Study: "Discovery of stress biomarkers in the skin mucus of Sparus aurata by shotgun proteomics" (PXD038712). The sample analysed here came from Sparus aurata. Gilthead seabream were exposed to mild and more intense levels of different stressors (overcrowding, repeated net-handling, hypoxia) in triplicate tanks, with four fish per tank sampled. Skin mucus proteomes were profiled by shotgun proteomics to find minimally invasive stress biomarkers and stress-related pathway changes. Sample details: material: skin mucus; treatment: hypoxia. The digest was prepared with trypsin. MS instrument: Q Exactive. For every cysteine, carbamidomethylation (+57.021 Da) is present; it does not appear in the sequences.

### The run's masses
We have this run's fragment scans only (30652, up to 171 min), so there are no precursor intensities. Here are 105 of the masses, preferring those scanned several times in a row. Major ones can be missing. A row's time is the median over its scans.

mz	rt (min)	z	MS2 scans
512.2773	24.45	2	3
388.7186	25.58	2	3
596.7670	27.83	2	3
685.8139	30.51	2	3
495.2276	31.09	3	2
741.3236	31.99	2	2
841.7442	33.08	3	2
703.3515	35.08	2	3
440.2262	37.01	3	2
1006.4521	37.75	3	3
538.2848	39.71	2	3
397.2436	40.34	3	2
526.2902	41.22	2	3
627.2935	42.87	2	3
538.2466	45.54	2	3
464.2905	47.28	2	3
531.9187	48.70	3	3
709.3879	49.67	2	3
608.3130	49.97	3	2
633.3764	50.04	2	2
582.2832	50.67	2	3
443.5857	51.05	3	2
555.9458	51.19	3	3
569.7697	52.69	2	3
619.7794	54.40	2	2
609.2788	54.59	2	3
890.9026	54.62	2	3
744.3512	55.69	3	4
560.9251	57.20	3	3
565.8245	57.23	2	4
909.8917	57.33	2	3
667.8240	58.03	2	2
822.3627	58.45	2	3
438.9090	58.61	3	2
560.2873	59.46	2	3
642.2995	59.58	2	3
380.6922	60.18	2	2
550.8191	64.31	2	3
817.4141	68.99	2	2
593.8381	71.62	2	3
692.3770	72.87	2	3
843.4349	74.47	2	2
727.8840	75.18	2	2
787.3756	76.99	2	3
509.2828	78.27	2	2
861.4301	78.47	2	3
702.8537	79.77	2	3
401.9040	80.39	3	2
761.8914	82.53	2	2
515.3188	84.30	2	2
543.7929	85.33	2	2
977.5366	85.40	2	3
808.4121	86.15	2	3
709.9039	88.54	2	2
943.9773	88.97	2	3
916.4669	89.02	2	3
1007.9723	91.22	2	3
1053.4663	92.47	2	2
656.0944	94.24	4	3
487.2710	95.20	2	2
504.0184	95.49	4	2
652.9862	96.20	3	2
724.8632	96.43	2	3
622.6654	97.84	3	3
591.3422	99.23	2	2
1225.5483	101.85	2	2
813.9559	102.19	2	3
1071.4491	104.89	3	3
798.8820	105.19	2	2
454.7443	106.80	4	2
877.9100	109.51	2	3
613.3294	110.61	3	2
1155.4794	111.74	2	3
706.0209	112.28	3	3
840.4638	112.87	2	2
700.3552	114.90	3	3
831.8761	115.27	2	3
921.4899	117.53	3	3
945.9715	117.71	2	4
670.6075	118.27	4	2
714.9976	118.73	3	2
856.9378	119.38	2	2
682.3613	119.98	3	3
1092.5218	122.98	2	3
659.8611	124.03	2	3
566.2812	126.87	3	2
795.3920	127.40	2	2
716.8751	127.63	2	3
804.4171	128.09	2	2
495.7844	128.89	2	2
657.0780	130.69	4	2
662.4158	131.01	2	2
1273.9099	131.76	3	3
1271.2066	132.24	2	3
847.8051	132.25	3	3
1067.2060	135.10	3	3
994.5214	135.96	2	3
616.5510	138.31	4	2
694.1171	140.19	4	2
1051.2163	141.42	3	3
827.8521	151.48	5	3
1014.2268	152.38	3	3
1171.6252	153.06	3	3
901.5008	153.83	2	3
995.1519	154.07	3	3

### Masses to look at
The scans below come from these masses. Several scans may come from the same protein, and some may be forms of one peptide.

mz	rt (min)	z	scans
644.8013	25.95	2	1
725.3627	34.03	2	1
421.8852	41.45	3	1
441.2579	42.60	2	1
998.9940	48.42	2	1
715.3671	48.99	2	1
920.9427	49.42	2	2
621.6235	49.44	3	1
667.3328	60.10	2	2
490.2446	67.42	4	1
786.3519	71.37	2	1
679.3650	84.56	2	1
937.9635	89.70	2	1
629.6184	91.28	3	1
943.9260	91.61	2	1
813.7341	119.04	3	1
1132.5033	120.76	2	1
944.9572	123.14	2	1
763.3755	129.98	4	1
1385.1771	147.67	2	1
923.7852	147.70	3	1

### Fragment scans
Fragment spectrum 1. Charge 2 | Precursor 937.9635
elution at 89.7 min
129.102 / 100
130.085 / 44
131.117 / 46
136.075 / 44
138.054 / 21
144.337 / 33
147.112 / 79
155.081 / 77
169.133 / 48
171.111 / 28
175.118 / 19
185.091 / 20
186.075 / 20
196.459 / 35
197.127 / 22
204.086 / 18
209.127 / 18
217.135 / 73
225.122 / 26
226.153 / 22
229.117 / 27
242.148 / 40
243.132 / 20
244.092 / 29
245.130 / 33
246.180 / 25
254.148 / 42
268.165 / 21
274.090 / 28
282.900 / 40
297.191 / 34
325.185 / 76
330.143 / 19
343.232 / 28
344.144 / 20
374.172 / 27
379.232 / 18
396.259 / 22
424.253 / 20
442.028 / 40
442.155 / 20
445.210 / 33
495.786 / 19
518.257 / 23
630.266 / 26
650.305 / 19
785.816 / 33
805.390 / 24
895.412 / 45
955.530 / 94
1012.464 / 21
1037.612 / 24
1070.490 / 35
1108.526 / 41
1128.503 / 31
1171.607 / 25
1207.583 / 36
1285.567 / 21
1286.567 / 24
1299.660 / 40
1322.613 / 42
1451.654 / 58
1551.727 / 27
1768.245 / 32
Fragment assignments: 147.112 y1 +K; 518.257 y4 +DQQ; 895.412 y7 +TFE; 1108.526 y9 +NV; 1207.583 y10 +V; 1322.613 y11 +D; 1451.654 y12 +E; 155.081 b2 +GP; 254.148 b3 +V; 325.185 b4 +A; 424.253 b5 +V; 129.102 y1-H2O; 130.085 y1-NH3; 630.266 y5-NH3; 650.305 b7-H2O; 226.153 a3; 297.191 a4; 396.259 a5; 268.165 int PVA; 344.144 int VED
Best candidate: GPVAVEDVNVTFEDQQK
Assignment confidence: 99%
From: Prefoldin subunit 4 (PFDN4, A0A671U007)

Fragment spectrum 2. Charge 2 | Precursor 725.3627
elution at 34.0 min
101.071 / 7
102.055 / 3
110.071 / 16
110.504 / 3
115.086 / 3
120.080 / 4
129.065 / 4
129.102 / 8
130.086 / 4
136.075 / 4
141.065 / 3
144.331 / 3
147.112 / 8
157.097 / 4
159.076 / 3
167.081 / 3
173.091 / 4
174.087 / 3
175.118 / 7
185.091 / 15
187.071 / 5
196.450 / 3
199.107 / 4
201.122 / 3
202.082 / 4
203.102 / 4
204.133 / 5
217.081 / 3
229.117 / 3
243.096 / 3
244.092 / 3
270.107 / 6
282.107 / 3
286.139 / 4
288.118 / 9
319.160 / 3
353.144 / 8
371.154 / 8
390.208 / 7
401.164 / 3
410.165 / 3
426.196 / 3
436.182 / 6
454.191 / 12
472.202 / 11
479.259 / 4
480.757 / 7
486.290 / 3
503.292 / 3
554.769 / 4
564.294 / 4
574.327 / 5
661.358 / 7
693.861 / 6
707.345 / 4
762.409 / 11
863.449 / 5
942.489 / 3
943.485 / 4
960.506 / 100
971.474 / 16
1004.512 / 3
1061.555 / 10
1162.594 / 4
Fragment assignments: 175.118 y1 +R; 390.208 y4 +SAG; 503.292 y5 +I; 574.327 y6 +A; 661.358 y7 +S; 762.409 y8 +T; 863.449 y9 +T; 960.506 y10 +P; 480.757 y10^2; 1061.555 y11 +T; 1162.594 y12 +T; 187.071 b2 +AD; 288.118 b3 +T; 942.489 y10-H2O; 943.485 y10-NH3; 270.107 b3-H2O; 371.154 b4-H2O; 472.202 b5-H2O; 159.076 a2; 101.071 int AG-CO; 129.065 int AG; 185.091 int TT-H2O; 199.107 int TP; 201.122 int IS; 203.102 int TT; 217.081 int DT
Best candidate: ADTTTPTTSAISAGR
Assignment confidence: 99%
From: Bromodomain containing 3 (BRD3, A0A671TN89)

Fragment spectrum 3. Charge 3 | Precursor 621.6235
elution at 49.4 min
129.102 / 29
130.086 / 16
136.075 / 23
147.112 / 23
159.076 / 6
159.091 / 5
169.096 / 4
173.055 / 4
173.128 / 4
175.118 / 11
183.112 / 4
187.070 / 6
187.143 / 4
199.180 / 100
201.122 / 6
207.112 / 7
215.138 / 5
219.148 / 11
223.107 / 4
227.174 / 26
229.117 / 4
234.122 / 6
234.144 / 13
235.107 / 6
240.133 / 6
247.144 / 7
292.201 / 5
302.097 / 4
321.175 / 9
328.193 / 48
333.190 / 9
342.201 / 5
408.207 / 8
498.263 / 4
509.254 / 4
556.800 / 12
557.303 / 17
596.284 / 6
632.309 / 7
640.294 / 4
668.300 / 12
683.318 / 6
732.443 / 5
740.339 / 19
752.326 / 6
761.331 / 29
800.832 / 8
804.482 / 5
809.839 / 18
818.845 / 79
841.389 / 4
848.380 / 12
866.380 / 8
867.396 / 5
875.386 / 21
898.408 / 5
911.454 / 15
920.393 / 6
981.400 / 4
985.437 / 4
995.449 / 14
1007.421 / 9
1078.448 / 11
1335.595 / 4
Fragment assignments: nothing assigned
Best candidate: unidentified

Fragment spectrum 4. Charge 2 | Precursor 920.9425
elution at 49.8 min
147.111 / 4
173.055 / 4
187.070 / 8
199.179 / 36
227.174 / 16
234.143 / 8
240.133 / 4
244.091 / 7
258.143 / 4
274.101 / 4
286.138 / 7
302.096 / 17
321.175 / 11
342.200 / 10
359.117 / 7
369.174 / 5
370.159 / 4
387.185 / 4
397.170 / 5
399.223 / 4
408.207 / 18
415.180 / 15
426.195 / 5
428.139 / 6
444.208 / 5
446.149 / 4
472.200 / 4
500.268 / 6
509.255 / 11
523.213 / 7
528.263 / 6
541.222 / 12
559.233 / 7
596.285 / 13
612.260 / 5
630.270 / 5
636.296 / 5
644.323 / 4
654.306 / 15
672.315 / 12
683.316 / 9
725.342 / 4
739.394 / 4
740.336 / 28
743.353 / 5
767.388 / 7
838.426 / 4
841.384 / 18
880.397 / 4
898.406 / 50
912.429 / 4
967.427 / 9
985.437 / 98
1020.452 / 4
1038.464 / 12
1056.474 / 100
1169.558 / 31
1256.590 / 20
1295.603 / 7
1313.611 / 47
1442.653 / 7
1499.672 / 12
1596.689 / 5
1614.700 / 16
Fragment assignments: 147.111 y1 +K; 234.143 y2 +S; 321.175 y3 +S; 408.207 y4 +S; 509.255 y5 +T; 596.285 y6 +S; 683.316 y7 +S; 740.336 y8 +G; 841.384 y9 +T; 898.406 y10 +G; 985.437 y11 +S; 1056.474 y12 +A; 1169.558 y13 +L; 1256.590 y14 +S; 1313.611 y15 +G; 1442.653 y16 +E; 1499.672 y17 +G; 1614.700 y18 +D; 227.174 b2 +LL; 342.200 b3 +D; 399.223 b4 +G; 528.263 b5 +E; 672.315 b7 +GS; 880.397 y10-H2O; 967.427 y11-H2O; 1038.464 y12-H2O; 1295.603 y15-H2O; 1596.689 y18-H2O; 654.306 b7-H2O; 767.388 b8-H2O; 838.426 b9-H2O; 199.179 a2; 500.268 a5; 644.323 a7; 912.429 p-NH3^2; 173.055 int DG; 187.070 int GE; 240.133 int GSL-H2O; 244.091 int GEG; 258.143 int GSL; 274.101 int EGS; 286.138 int LDG; 302.096 int DGE; 359.117 int DGEG; 387.185 int EGSL; 415.180 int LDGE
Best candidate: LLDGEGSLASGTGSSTSSSK
Assignment confidence: 99%
From: Keratin 15 (krt94, A0A671TYG0) (or a close relative)

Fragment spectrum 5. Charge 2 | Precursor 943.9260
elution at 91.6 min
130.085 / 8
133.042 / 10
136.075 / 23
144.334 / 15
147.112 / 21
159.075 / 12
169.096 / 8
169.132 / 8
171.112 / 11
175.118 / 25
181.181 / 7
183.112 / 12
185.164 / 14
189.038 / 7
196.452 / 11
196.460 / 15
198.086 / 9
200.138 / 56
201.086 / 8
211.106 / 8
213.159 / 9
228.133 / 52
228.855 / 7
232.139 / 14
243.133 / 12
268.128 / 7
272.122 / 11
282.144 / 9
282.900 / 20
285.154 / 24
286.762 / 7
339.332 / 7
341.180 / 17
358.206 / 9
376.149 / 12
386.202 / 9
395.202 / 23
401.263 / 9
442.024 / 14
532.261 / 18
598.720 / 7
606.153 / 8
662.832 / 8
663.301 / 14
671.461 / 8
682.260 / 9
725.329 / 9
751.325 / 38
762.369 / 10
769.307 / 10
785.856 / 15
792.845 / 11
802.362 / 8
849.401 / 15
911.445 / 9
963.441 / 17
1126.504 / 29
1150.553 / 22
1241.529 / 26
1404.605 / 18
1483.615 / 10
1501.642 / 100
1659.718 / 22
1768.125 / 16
Fragment assignments: 175.118 y1 +R; 232.139 y2 +G; 395.202 y3 +Y; 532.261 y4 +H; 663.301 y5 +M; 762.369 y6 +V; 849.401 y7 +S; 963.441 y8 +N; 1126.504 y9 +Y; 1241.529 y10 +D; 1404.605 y11 +Y; 1501.642 y12 +P; 751.325 y12^2; 1659.718 y14 +GT; 228.133 b2 +NL; 285.154 b3 +G; 386.202 b4 +T; 792.845 y13-H2O^2; 211.106 b2-NH3; 268.128 b3-NH3; 200.138 a2; 358.206 a4; 159.075 int GT; 171.112 int LG; 376.149 int PYD; 136.075 imm(Y)
Best candidate: NLGTPYDYNSVMHYGR
Assignment confidence: 99%
From: Metalloendopeptidase (LOC115580129, A0A671UL10)

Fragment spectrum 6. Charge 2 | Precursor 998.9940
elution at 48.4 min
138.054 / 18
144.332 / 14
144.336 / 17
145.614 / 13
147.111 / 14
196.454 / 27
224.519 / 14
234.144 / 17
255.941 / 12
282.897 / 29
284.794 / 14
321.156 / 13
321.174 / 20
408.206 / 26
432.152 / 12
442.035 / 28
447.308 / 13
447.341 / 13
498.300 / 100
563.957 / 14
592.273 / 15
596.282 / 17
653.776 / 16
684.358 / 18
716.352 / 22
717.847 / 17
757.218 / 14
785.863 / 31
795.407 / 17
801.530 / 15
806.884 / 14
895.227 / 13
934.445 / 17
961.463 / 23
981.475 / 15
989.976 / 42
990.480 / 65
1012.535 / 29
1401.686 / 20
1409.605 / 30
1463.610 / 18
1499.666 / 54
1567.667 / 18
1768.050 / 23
Relative to scan 4, the neutral mass is about 156.10 Da heavier. Shared peaks include scan 4's y1, y2, y3, y4, y6 and y17. Shifted by that mass: scan 4's b3 to 498.300 (b4 here), b5 to 684.358 (b6 here).
Fragment assignments: 147.111 y1 +K; 234.144 y2 +S; 321.174 y3 +S; 408.206 y4 +S; 596.282 y6 +ST; 1499.666 y17; 498.300 b4; 684.358 b6 +GE; 1012.535 b10; 1401.686 b15; 989.976 p-H2O^2; 990.480 p-NH3^2
Best candidate: RLLDGEGSLASGTGSSTSSSK
Assignment confidence: 90%
From: Keratin 15 (krt94, A0A671TYG0) (or a close relative)

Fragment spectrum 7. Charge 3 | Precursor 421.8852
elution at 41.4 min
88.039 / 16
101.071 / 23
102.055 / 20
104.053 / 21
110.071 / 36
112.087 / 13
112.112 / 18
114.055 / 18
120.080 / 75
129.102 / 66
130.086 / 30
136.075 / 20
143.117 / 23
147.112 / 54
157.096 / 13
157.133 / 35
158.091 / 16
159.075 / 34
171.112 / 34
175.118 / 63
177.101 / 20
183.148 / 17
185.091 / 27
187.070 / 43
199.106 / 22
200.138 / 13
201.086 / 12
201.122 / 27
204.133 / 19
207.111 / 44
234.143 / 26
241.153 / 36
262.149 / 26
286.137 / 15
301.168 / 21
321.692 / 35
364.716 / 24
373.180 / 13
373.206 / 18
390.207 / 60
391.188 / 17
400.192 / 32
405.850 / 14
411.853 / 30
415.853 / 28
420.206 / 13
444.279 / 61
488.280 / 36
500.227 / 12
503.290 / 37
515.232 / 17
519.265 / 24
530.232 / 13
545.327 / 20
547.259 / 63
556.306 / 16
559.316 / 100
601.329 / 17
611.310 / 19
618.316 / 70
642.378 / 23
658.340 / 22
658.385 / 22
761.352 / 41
Fragment assignments: 175.118 y1 +R; 262.149 y2 +S; 390.207 y3 +Q; 503.290 y4 +I; 618.316 y5 +D; 400.192 b3 +QRD; 547.259 b4 +F; 761.352 b6 +VD; 158.091 y1-NH3; 373.180 y3-NH3; 530.232 b4-NH3; 101.071 a1; 519.265 a4; 88.039 imm(D); 112.087 imm(R-NH3); 120.080 imm(F)
Best candidate: QRDFVDIQSR
Assignment confidence: 99%
From: Metalloendopeptidase (LOC115580129, A0A671UL10)

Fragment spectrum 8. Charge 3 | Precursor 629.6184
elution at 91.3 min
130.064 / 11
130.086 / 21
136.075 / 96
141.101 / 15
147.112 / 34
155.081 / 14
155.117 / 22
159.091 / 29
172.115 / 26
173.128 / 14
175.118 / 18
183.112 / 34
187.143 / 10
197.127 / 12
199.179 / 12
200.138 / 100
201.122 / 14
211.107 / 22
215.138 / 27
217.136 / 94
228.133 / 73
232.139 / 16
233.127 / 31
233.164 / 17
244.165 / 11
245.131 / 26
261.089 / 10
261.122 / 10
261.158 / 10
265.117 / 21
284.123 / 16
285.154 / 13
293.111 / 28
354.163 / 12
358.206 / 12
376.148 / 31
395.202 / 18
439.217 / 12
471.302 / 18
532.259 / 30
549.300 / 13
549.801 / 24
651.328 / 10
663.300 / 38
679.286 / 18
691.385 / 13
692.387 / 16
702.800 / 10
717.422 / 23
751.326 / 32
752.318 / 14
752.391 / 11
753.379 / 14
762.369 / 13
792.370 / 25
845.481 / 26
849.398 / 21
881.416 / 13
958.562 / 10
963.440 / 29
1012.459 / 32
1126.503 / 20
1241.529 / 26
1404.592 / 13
Same neutral mass as scan 5, at another charge and at about the same time. Recurring here: that scan's y5, y6, y7, y8, y9, y10, y11 and y12^2.
Fragment assignments: 175.118 y1 +R; 232.139 y2 +G; 395.202 y3 +Y; 532.259 y4 +H; 663.300 y5 +M; 762.369 y6 +V; 849.398 y7 +S; 963.440 y8 +N; 1126.503 y9 +Y; 1241.529 y10 +D; 1404.592 y11 +Y; 702.800 y11^2; 751.326 y12^2 +P; 228.133 b2 +NL; 285.154 b3 +G; 211.107 b2-NH3; 200.138 a2; 376.148 int PYD; 136.075 imm(Y)
Best candidate: NLGTPYDYNSVMHYGR
Assignment confidence: 99%
From: Metalloendopeptidase (LOC115580129, A0A671UL10)

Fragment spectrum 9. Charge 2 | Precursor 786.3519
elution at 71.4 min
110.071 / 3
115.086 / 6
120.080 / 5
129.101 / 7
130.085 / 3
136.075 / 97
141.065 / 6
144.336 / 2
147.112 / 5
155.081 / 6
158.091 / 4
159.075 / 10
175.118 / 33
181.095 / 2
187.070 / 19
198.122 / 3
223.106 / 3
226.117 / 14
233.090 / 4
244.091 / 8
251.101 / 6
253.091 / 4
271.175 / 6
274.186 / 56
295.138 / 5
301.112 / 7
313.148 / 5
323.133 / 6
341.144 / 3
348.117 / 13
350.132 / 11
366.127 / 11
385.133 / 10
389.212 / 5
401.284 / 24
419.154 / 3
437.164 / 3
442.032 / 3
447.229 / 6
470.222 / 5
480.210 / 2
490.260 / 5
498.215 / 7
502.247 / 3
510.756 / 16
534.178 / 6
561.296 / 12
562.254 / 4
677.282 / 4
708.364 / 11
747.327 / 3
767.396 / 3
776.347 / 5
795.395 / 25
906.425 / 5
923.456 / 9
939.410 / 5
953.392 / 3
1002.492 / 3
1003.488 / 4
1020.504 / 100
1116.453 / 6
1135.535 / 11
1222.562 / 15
Fragment assignments: 175.118 y1 +R; 274.186 y2 +V; 389.212 y3 +D; 490.260 y4 +T; 561.296 y5 +A; 708.364 y6 +F; 795.395 y7 +S; 923.456 y8 +Q; 1020.504 y9 +P; 510.756 y9^2; 1135.535 y10 +D; 1222.562 y11 +S; 187.070 b2 +GE; 350.132 b3 +Y; 437.164 b4 +S; 158.091 y1-NH3; 906.425 y8-NH3; 1002.492 y9-H2O; 1003.488 y9-NH3; 502.247 y9-NH3^2; 419.154 b4-H2O; 534.178 b5-H2O; 159.075 a2; 198.122 int PQ-CO; 223.106 int YS-CO; 226.117 int PQ; 233.090 int YS-H2O; 251.101 int YS; 295.138 int PQS-H2O; 313.148 int PQS; 341.144 int DPQ; 348.117 int YSD-H2O; 366.127 int YSD; 120.080 imm(F); 136.075 imm(Y)
Best candidate: GEYSDPQSFATDVR
Assignment confidence: 99%
From: Bromodomain containing 3 (BRD3, A0A671TN89)

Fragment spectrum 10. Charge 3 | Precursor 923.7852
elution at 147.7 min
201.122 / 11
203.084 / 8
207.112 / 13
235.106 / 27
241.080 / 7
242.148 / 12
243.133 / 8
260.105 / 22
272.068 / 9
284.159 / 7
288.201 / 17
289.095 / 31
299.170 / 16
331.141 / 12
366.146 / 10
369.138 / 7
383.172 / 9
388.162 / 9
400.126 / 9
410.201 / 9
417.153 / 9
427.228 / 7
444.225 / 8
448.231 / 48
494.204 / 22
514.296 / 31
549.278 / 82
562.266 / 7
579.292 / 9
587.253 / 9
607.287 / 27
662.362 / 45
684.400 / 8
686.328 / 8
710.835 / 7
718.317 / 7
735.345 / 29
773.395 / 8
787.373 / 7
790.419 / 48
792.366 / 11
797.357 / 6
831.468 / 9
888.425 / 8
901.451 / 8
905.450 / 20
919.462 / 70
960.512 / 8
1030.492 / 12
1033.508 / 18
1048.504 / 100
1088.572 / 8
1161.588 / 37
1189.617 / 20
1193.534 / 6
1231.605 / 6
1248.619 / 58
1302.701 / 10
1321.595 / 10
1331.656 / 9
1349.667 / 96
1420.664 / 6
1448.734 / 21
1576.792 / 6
Fragment assignments: 288.201 y2 +LR; 448.231 y3 +C; 549.278 y4 +T; 662.362 y5 +L; 790.419 y6 +Q; 919.462 y7 +E; 1048.504 y8 +E; 1161.588 y9 +L; 1248.619 y10 +S; 1349.667 y11 +T; 1448.734 y12 +V; 1576.792 y13 +Q; 235.106 b2 +YA; 366.146 b3 +M; 494.204 b4 +Q; 607.287 b5 +L; 735.345 b6 +Q; 792.366 b7 +G; 905.450 b8 +L; 1033.508 b9 +Q; 1193.534 b10 +C; 1321.595 b11 +Q; 1420.664 b12 +V; 773.395 y6-NH3; 901.451 y7-H2O; 1030.492 y8-H2O; 1331.656 y11-H2O; 718.317 b6-NH3; 888.425 b8-NH3; 207.112 a2; 579.292 a5; 201.122 int VT; 203.084 int AM; 242.148 int QL; 243.133 int LE; 260.105 int MQ; 289.095 int QC; 299.170 int LQG; 331.141 int AMQ; 388.162 int CQV; 417.153 int QCQ; 427.228 int QLQG; 444.225 int AMQL
Best candidate: YAMQLQGLQCQVTSLEEQLTCLR
Assignment confidence: 99%
From: Keratin 15 (krt94, A0A671TYG0) (or a close relative)

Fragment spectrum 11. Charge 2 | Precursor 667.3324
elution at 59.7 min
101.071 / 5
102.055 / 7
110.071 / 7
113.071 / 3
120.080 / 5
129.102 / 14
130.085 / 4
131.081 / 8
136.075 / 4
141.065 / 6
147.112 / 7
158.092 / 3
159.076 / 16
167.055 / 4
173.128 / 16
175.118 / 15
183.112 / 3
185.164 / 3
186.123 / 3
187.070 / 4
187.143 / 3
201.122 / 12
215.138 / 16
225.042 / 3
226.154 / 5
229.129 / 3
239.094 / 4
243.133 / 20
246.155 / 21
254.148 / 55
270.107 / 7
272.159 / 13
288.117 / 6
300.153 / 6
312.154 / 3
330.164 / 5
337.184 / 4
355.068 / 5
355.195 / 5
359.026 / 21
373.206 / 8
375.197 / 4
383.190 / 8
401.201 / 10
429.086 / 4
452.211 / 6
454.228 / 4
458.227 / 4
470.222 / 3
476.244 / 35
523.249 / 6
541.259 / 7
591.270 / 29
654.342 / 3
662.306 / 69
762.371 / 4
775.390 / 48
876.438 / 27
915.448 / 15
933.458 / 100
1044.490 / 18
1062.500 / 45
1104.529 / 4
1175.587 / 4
Fragment assignments: 175.118 y1 +R; 246.155 y2 +A; 375.197 y3 +E; 476.244 y4 +T; 591.270 y5 +D; 662.306 y6 +A; 775.390 y7 +L; 876.438 y8 +T; 933.458 y9 +G; 1062.500 y10 +E; 1175.587 y11 +L; 159.076 b2 +AS; 272.159 b3 +L; 401.201 b4 +E; 458.227 b5 +G; 158.092 y1-NH3; 229.129 y2-NH3; 915.448 y9-H2O; 1044.490 y10-H2O; 141.065 b2-H2O; 254.148 b3-H2O; 383.190 b4-H2O; 541.259 b6-H2O; 654.342 b7-H2O; 131.081 a2; 373.206 a4; 173.128 int SL-CO; 183.112 int SL-H2O; 187.070 int EG; 187.143 int TL-CO; 201.122 int SL; 215.138 int TL; 243.133 int LE; 270.107 int EGT-H2O; 288.117 int EGT; 300.153 int LEG; 312.154 int SLE-H2O; 330.164 int SLE; 102.055 imm(E)
Best candidate: ASLEGTLADTEAR
Assignment confidence: 99%
From: Keratin 15 (krt94, A0A671TYG0) (or a close relative)

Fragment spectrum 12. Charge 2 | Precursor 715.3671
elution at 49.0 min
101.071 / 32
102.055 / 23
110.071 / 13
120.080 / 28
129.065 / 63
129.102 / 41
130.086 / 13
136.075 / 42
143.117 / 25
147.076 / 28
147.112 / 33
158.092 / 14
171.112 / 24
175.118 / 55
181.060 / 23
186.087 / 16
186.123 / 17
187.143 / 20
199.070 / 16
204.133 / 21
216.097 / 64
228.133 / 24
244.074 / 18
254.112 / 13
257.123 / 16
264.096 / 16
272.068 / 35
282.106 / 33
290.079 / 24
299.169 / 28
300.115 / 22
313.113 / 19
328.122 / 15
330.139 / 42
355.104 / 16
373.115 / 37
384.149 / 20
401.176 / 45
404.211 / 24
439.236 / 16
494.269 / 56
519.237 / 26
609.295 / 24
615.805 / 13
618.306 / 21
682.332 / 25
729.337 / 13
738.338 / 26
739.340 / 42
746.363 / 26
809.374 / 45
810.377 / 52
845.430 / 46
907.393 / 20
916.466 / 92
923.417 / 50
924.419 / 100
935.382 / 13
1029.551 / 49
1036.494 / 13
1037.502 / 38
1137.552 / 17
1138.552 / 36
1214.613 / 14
Fragment assignments: 147.112 y1 +K; 204.133 y2 +G; 404.211 y4 +AE; 519.237 y5 +D; 618.306 y6 +V; 746.363 y7 +Q; 845.430 y8 +V; 916.466 y9 +A; 1029.551 y10 +L; 216.097 b2 +TN; 330.139 b3 +N; 401.176 b4 +A; 129.102 y1-H2O; 130.086 y1-NH3; 186.123 y2-H2O; 729.337 y7-NH3; 199.070 b2-NH3; 313.113 b3-NH3; 384.149 b4-NH3; 299.169 int NAL; 101.071 imm(Q); 102.055 imm(E)
Best candidate: TNNALAVQVDAEGK
Assignment confidence: 99%
From: SNW domain-containing protein 1 (SNW1, A0A671VJZ4)

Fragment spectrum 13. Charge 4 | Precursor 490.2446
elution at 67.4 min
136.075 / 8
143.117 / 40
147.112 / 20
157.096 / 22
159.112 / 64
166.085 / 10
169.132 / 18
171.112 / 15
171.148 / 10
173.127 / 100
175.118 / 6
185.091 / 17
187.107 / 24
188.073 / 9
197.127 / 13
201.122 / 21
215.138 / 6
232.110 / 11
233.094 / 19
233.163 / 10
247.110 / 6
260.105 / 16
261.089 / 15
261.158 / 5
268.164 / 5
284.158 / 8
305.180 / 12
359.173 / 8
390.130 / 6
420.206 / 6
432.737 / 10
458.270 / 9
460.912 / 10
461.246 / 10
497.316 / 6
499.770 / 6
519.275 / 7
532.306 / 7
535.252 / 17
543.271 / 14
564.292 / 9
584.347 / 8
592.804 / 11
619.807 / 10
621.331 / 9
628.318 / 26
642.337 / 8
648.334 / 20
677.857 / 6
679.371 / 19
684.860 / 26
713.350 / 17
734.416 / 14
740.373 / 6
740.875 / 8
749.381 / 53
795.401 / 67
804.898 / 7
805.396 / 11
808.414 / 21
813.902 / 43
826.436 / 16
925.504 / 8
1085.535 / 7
Fragment assignments: 147.112 y1 +K; 497.316 y4 +PRP; 584.347 y5 +S; 499.770 y8^2 +REE; 564.292 y9^2 +E; 628.318 y10^2 +Q; 684.860 y11^2 +I; 749.381 y12^2 +E; 813.902 y13^2 +E; 201.122 b2 +SL; 619.807 y10-NH3^2; 740.373 y12-H2O^2; 740.875 y12-NH3^2; 804.898 y13-H2O^2; 805.396 y13-NH3^2; 173.127 a2; 390.130 int MEE
Best candidate: SLMEEIQEREESPRPK
Assignment confidence: 99%
From: Echinoderm microtubule-associated protein-like 4 (LOC115597163, A0A671XS99)

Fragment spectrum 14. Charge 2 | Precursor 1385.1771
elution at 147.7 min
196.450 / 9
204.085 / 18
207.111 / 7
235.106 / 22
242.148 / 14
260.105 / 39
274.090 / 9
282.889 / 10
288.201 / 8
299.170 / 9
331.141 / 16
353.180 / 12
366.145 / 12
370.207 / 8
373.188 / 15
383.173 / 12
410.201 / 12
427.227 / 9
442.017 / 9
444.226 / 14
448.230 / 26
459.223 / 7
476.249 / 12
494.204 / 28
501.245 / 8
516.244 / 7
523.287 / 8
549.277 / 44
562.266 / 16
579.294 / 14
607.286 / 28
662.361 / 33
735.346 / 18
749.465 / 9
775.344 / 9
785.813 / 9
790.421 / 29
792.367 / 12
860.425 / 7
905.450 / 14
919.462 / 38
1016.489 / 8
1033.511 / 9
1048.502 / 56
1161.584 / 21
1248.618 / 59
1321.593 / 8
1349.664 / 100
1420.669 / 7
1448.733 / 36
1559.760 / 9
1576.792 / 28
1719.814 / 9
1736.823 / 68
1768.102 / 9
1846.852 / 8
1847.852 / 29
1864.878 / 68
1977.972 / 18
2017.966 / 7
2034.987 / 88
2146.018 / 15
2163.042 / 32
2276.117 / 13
The same neutral mass as scan 10, in a different charge state and at about the same time. The peaks in common include that scan's y6, y7, y8, y9, y10, y11, y12 and y13.
Fragment assignments: 288.201 y2 +LR; 448.230 y3 +C; 549.277 y4 +T; 662.361 y5 +L; 790.421 y6 +Q; 919.462 y7 +E; 1048.502 y8 +E; 1161.584 y9 +L; 1248.618 y10 +S; 1349.664 y11 +T; 1448.733 y12 +V; 1576.792 y13 +Q; 1736.823 y14 +C; 1864.878 y15 +Q; 1977.972 y16 +L; 2034.987 y17 +G; 2163.042 y18 +Q; 2276.117 y19 +L; 235.106 b2 +YA; 366.145 b3 +M; 494.204 b4 +Q; 607.286 b5 +L; 735.346 b6 +Q; 792.367 b7 +G; 905.450 b8 +L; 1033.511 b9 +Q; 1321.593 b11 +CQ; 1420.669 b12 +V; 1559.760 y13-NH3; 1846.852 y15-H2O; 1847.852 y15-NH3; 2017.966 y17-NH3; 2146.018 y18-NH3; 775.344 b7-NH3; 1016.489 b9-NH3; 207.111 a2; 579.294 a5; 242.148 int QL; 260.105 int MQ; 299.170 int LQG; 331.141 int AMQ; 370.207 int QLQ; 373.188 int MQL; 427.227 int QLQG; 444.226 int AMQL; 501.245 int MQLQ
Best candidate: YAMQLQGLQCQVTSLEEQLTCLR
Assignment confidence: 99%
From: Keratin 15 (krt94, A0A671TYG0) (or a close relative)

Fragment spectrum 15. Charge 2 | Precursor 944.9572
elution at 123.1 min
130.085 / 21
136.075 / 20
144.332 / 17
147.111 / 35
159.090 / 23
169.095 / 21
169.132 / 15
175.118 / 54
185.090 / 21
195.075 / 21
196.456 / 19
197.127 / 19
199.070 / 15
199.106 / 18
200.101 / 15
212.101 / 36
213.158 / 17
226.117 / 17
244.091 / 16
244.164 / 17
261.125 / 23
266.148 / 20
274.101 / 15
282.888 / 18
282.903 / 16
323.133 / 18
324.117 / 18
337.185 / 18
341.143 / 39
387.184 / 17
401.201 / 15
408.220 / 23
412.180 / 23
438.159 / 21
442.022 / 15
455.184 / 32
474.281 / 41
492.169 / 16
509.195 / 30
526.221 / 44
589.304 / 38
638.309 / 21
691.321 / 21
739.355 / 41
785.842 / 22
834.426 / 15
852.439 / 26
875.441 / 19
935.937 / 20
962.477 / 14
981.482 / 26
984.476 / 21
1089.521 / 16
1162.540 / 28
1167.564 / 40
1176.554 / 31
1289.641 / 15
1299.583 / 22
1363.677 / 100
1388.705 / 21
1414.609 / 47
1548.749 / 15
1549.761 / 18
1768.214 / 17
Fragment assignments: 147.111 y1 +K; 638.309 y6; 739.355 y7 +T; 852.439 y8 +I; 981.482 y9 +E; 1167.564 y10 +W; 1363.677 y12 +PV; 1548.749 y14 +NA; 212.101 b2 +NP; 341.143 b3 +E; 455.184 b4 +N; 526.221 b5 +A; 130.085 y1-NH3; 834.426 y8-H2O; 195.075 b2-NH3; 323.133 b3-H2O; 324.117 b3-NH3; 438.159 b4-NH3; 509.195 b5-NH3; 935.937 p-H2O^2; 169.095 int AP; 169.132 int PV-CO; 197.127 int PV; 244.091 int EN; 401.201 int EITG; 412.180 int PENA; 159.090 imm(W); 1549.761 y14 isotope
Best candidate: NPENAPVWEITGAEFSK
Assignment confidence: 99%
From: DNA ligase (LIG3, A0A671V693)

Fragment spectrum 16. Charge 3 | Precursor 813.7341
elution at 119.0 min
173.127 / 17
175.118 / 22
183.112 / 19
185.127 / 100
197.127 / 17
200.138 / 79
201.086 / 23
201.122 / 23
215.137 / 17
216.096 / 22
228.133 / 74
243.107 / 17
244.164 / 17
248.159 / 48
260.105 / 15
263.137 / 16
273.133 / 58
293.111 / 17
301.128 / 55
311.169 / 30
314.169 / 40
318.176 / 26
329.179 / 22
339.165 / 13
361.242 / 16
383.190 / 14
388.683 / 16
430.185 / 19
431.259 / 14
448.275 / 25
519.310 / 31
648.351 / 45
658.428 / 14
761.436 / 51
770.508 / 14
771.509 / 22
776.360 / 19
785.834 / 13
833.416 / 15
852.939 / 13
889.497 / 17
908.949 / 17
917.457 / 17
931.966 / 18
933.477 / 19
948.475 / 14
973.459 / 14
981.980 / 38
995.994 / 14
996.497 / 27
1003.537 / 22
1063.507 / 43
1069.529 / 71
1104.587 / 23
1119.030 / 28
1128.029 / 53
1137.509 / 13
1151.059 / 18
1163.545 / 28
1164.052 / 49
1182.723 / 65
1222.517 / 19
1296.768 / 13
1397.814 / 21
Fragment assignments: 248.159 y2 +TK; 361.242 y3 +L; 448.275 y4 +S; 519.310 y5 +A; 648.351 y6 +E; 761.436 y7 +L; 889.497 y8 +Q; 1003.537 y9 +N; 1104.587 y10 +T; 852.939 y15^2; 917.457 y16^2 +E; 981.980 y17^2 +E; 1063.507 y18^2 +Y; 1128.029 y19^2 +E; 1163.545 y20^2 +A; 185.127 b2 +LA; 314.169 b3 +E; 1222.517 b10; 908.949 y16-NH3^2; 973.459 y17-NH3^2; 1119.030 y19-H2O^2; 1164.052 y20^2 isotope
Best candidate: LAEYEEERDSLTNQLEASLTK
Assignment confidence: 99%
From: Rho-associated protein kinase 2 (ROCK2, A0A671WEK3)
Likely co-fragmented peptide: NLTNPNTVIILIGNK, 2+, precursor 812.47. Ions: 228.133 b2; 318.176 y3; 329.179 b3; 431.259 y4; 770.508 y7

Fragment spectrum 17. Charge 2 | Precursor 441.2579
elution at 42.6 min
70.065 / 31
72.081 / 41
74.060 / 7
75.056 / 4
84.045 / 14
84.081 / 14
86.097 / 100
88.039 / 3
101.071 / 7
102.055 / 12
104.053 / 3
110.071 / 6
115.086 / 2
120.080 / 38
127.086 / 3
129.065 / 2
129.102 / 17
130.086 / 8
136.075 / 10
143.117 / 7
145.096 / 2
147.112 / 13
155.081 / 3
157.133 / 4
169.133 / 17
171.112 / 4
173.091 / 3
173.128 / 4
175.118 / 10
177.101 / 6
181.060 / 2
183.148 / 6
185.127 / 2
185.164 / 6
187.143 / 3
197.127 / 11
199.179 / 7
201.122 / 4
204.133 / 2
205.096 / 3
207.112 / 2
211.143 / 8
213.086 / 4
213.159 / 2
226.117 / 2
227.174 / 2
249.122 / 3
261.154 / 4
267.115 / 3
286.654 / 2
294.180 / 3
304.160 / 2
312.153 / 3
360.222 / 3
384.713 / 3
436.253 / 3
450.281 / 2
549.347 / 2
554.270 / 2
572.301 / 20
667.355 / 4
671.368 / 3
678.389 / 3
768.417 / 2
Fragment assignments: 147.112 y1 +K; 261.154 y2 +N; 360.222 y3 +V; 572.301 y5 +PD; 286.654 y5^2; 671.368 y6 +V; 768.417 y7 +P; 384.713 y7^2; 211.143 b2 +LP; 129.102 y1-H2O; 130.086 y1-NH3; 183.148 a2; 169.133 int PV-CO; 197.127 int PV; 213.086 int PD; 294.180 int PVP; 312.153 int VPD; 70.065 imm(P); 72.081 imm(V); 84.081 imm(K-NH3); 86.097 imm(L/I); 88.039 imm(D)
Best candidate: LPVPDVNK
Assignment confidence: 99%
From: Protein farnesyltransferase subunit beta (FNTB, A0A671WHK8)

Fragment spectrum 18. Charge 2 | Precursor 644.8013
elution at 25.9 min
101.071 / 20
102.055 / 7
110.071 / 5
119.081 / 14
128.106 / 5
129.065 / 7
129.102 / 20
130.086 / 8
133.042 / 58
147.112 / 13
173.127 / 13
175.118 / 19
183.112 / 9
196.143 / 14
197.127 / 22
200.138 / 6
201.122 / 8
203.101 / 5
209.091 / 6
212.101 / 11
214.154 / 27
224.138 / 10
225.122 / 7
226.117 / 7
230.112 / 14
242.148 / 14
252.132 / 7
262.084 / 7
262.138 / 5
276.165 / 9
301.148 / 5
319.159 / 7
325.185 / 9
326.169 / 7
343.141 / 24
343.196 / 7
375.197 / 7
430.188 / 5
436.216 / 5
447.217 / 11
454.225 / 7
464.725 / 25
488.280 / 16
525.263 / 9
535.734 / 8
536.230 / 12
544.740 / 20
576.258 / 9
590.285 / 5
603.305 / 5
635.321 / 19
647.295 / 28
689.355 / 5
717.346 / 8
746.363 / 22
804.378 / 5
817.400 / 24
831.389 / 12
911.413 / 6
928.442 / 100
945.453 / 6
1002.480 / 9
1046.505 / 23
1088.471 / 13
Fragment assignments: 175.118 y1 +R; 375.197 y3 +AE; 488.280 y4 +L; 603.305 y5 +D; 717.346 y6 +N; 831.389 y7 +N; 928.442 y8 +P; 464.725 y8^2; 1088.471 y9 +C; 544.740 y9^2; 201.122 b2 +VT; 911.413 y8-NH3; 535.734 y9-H2O^2; 536.230 y9-NH3^2; 183.112 b2-H2O; 343.141 b3-H2O; 173.127 a2; 102.055 imm(E); 133.042 imm(C(cam))
Best candidate: VTCPNNDLAER
Assignment confidence: 99%
From: Carboxylic ester hydrolase (LOC115580822, A0A671U5H4)
Likely co-fragmented peptide: QLTQAVAEQGDK, 2+, precursor 644.33. Ions: 147.112 y1; 242.148 b2; 262.138 y2; 319.159 y3; 343.196 b3; 447.217 y4; 576.258 y5; 647.295 y6; 746.363 y7; 817.400 y8; 945.453 y9; 1046.505 y10

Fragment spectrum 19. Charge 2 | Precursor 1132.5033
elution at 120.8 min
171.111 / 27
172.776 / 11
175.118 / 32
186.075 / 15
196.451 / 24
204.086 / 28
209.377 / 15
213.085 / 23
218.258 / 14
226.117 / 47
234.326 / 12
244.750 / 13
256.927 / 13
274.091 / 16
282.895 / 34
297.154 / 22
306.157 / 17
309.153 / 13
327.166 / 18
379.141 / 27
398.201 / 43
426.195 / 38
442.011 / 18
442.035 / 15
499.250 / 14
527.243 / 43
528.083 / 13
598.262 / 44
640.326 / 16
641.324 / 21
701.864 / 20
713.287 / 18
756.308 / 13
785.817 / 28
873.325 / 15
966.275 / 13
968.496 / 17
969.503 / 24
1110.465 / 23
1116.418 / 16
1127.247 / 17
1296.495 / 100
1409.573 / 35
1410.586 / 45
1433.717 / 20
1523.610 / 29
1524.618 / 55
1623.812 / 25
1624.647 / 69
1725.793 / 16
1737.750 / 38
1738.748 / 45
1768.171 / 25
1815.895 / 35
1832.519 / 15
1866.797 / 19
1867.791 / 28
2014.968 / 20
Fragment assignments: 175.118 y1 +R; 306.157 y2 +M; 598.262 y4 +YE; 713.287 y5 +D; 873.325 y6 +C; 1296.495 y9 +YPY; 1409.573 y10 +L; 1523.610 y11 +N; 1737.750 y13 +LT; 1866.797 y14 +E; 327.166 b3 +TPQ; 398.201 b4 +A; 527.243 b5 +E; 640.326 b6 +L; 968.496 b9 +TNL; 309.153 b3-H2O; 171.111 a2; 499.250 a5; 226.117 int PQ; 297.154 int PQA; 426.195 int PQAE; 1410.586 y10 isotope; 1738.748 y13 isotope; 1867.791 y14 isotope
Best candidate: TPQAELTNLYPYCDYEMR
Assignment confidence: 99%
From: Integrin beta (ITGB4, A0A671XA95)

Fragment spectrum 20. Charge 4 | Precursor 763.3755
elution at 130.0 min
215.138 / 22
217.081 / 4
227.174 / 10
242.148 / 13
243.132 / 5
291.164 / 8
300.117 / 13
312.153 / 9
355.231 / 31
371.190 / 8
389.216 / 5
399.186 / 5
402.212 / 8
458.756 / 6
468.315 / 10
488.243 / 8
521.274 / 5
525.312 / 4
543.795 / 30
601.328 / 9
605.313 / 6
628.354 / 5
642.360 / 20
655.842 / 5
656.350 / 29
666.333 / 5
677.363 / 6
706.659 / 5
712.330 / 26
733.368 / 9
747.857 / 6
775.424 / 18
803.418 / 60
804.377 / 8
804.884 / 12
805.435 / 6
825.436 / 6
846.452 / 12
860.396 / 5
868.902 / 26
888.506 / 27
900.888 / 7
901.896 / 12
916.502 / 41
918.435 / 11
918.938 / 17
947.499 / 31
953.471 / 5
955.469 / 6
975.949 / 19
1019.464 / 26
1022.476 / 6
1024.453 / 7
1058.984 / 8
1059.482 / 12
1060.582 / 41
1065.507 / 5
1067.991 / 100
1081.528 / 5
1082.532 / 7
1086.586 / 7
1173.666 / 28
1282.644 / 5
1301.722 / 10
Fragment assignments: 488.243 y4; 601.328 y5 +L; 1086.586 y9; 543.795 y9^2; 804.377 y13^2; 868.902 y14^2 +E; 918.435 y15^2 +V; 975.949 y16^2 +D; 1019.464 y17^2 +S; 1067.991 y18^2 +P; 712.330 y18^3; 525.312 b5; 656.350 b6 +M; 803.418 b7 +F; 402.212 b7^2; 916.502 b8 +I; 458.756 b8^2; 860.396 y14-NH3^2; 1058.984 y18-H2O^2; 1059.482 y18-NH3^2; 628.354 a6; 775.424 a7; 888.506 a8; 215.138 int IT; 217.081 int SE; 300.117 int PSD; 399.186 int PSDV; 804.884 y13^2 isotope; 918.938 y15^2 isotope
Best candidate: GRPITMFIPSDVENYEDVRTELPSER
Assignment confidence: 90%
From: Echinoderm microtubule-associated protein-like 4 (LOC115597163, A0A671XS99)
Likely co-fragmented peptide: EISIQEFGVMVSGK, 2+, precursor 762.39. Ions: 243.132 b2; 291.164 y3; 521.274 y5; 677.363 y7; 953.471 y9; 1081.528 y10

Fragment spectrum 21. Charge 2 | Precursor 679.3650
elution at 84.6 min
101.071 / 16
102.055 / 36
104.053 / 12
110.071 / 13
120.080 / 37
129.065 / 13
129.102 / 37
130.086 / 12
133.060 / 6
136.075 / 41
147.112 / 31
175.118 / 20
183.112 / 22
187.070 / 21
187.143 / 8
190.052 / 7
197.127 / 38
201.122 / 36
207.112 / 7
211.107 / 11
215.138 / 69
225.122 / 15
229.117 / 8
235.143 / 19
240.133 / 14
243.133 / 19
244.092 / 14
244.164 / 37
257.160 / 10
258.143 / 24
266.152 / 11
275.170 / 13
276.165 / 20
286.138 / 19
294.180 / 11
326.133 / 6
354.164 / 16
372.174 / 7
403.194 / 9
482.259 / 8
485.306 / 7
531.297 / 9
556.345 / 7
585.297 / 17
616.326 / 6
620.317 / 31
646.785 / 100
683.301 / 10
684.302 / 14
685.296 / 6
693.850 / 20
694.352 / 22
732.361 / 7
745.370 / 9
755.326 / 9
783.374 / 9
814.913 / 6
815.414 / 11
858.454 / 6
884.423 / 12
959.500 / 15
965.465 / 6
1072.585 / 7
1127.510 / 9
Fragment assignments: 147.112 y1 +K; 244.164 y2 +P; 616.326 y6; 745.370 y7 +E; 858.454 y8 +I; 959.500 y9 +T; 1072.585 y10 +I; 187.070 b2 +EG; 286.138 b3 +V; 129.102 y1-H2O; 130.086 y1-NH3; 482.259 b5-H2O; 102.055 a1; 258.143 a3
Best candidate: EGVITIESAVDPK
Assignment confidence: 99%
From: Integrin beta (ITGB4, A0A671XA95)

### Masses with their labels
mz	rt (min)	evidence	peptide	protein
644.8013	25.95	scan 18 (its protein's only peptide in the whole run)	VTCPNNDLAER	Carboxylic ester hydrolase (A0A671U5H4) (rests on one peptide)
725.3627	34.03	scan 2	ADTTTPTTSAISAGR	BRD3
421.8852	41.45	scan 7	QRDFVDIQSR	Metalloendopeptidase (A0A671UL10)
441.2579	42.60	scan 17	LPVPDVNK	FNTB
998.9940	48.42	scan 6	RLLDGEGSLASGTGSSTSSSK	krt94 (or a close relative)
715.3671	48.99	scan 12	TNNALAVQVDAEGK	SNW1
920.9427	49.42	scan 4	LLDGEGSLASGTGSSTSSSK	krt94 (or a close relative)
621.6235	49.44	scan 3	unknown	-
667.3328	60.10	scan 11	ASLEGTLADTEAR	krt94 (or a close relative)
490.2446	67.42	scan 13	SLMEEIQEREESPRPK	Echinoderm microtubule-associated protein-like 4 (A0A671XS99)
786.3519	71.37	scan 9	GEYSDPQSFATDVR	BRD3
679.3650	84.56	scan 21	EGVITIESAVDPK	ITGB4
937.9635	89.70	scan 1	GPVAVEDVNVTFEDQQK	PFDN4
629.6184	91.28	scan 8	NLGTPYDYNSVMHYGR	Metalloendopeptidase (A0A671UL10)
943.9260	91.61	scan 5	NLGTPYDYNSVMHYGR	Metalloendopeptidase (A0A671UL10)
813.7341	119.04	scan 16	LAEYEEERDSLTNQLEASLTK	ROCK2
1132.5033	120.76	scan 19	TPQAELTNLYPYCDYEMR	ITGB4
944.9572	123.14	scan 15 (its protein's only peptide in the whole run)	NPENAPVWEITGAEFSK	LIG3 (rests on one peptide)
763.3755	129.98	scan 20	GRPITMFIPSDVENYEDVRTELPSER	Echinoderm microtubule-associated protein-like 4 (A0A671XS99)
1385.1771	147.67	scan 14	YAMQLQGLQCQVTSLEEQLTCLR	krt94 (or a close relative)
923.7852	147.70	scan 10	YAMQLQGLQCQVTSLEEQLTCLR	krt94 (or a close relative)

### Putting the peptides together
- Scans 2 and 9: 2 peptides of Bromodomain containing 3 (BRD3, A0A671TN89). These scans cover residues 206-220 and 336-349 of its 650 residues.
- Scans 4, 6, 10, 11 and 14: 4 peptides of Keratin 15 (krt94, A0A671TYG0). These scans cover residues 352-387 and 416-436 of its 457 residues.
- Scans 5, 7 and 8: 2 peptides of Metalloendopeptidase (LOC115580129, A0A671UL10). These scans cover residues 133-142 and 216-231 of its 319 residues.
- Scans 13 and 20: 2 peptides of Echinoderm microtubule-associated protein-like 4 (LOC115597163, A0A671XS99). These scans cover residues 124-139 and 256-281 of its 997 residues.
- Scans 19 and 21: 2 peptides of Integrin beta (ITGB4, A0A671XA95). These scans cover residues 1276-1293 and 1665-1677 of its 1874 residues.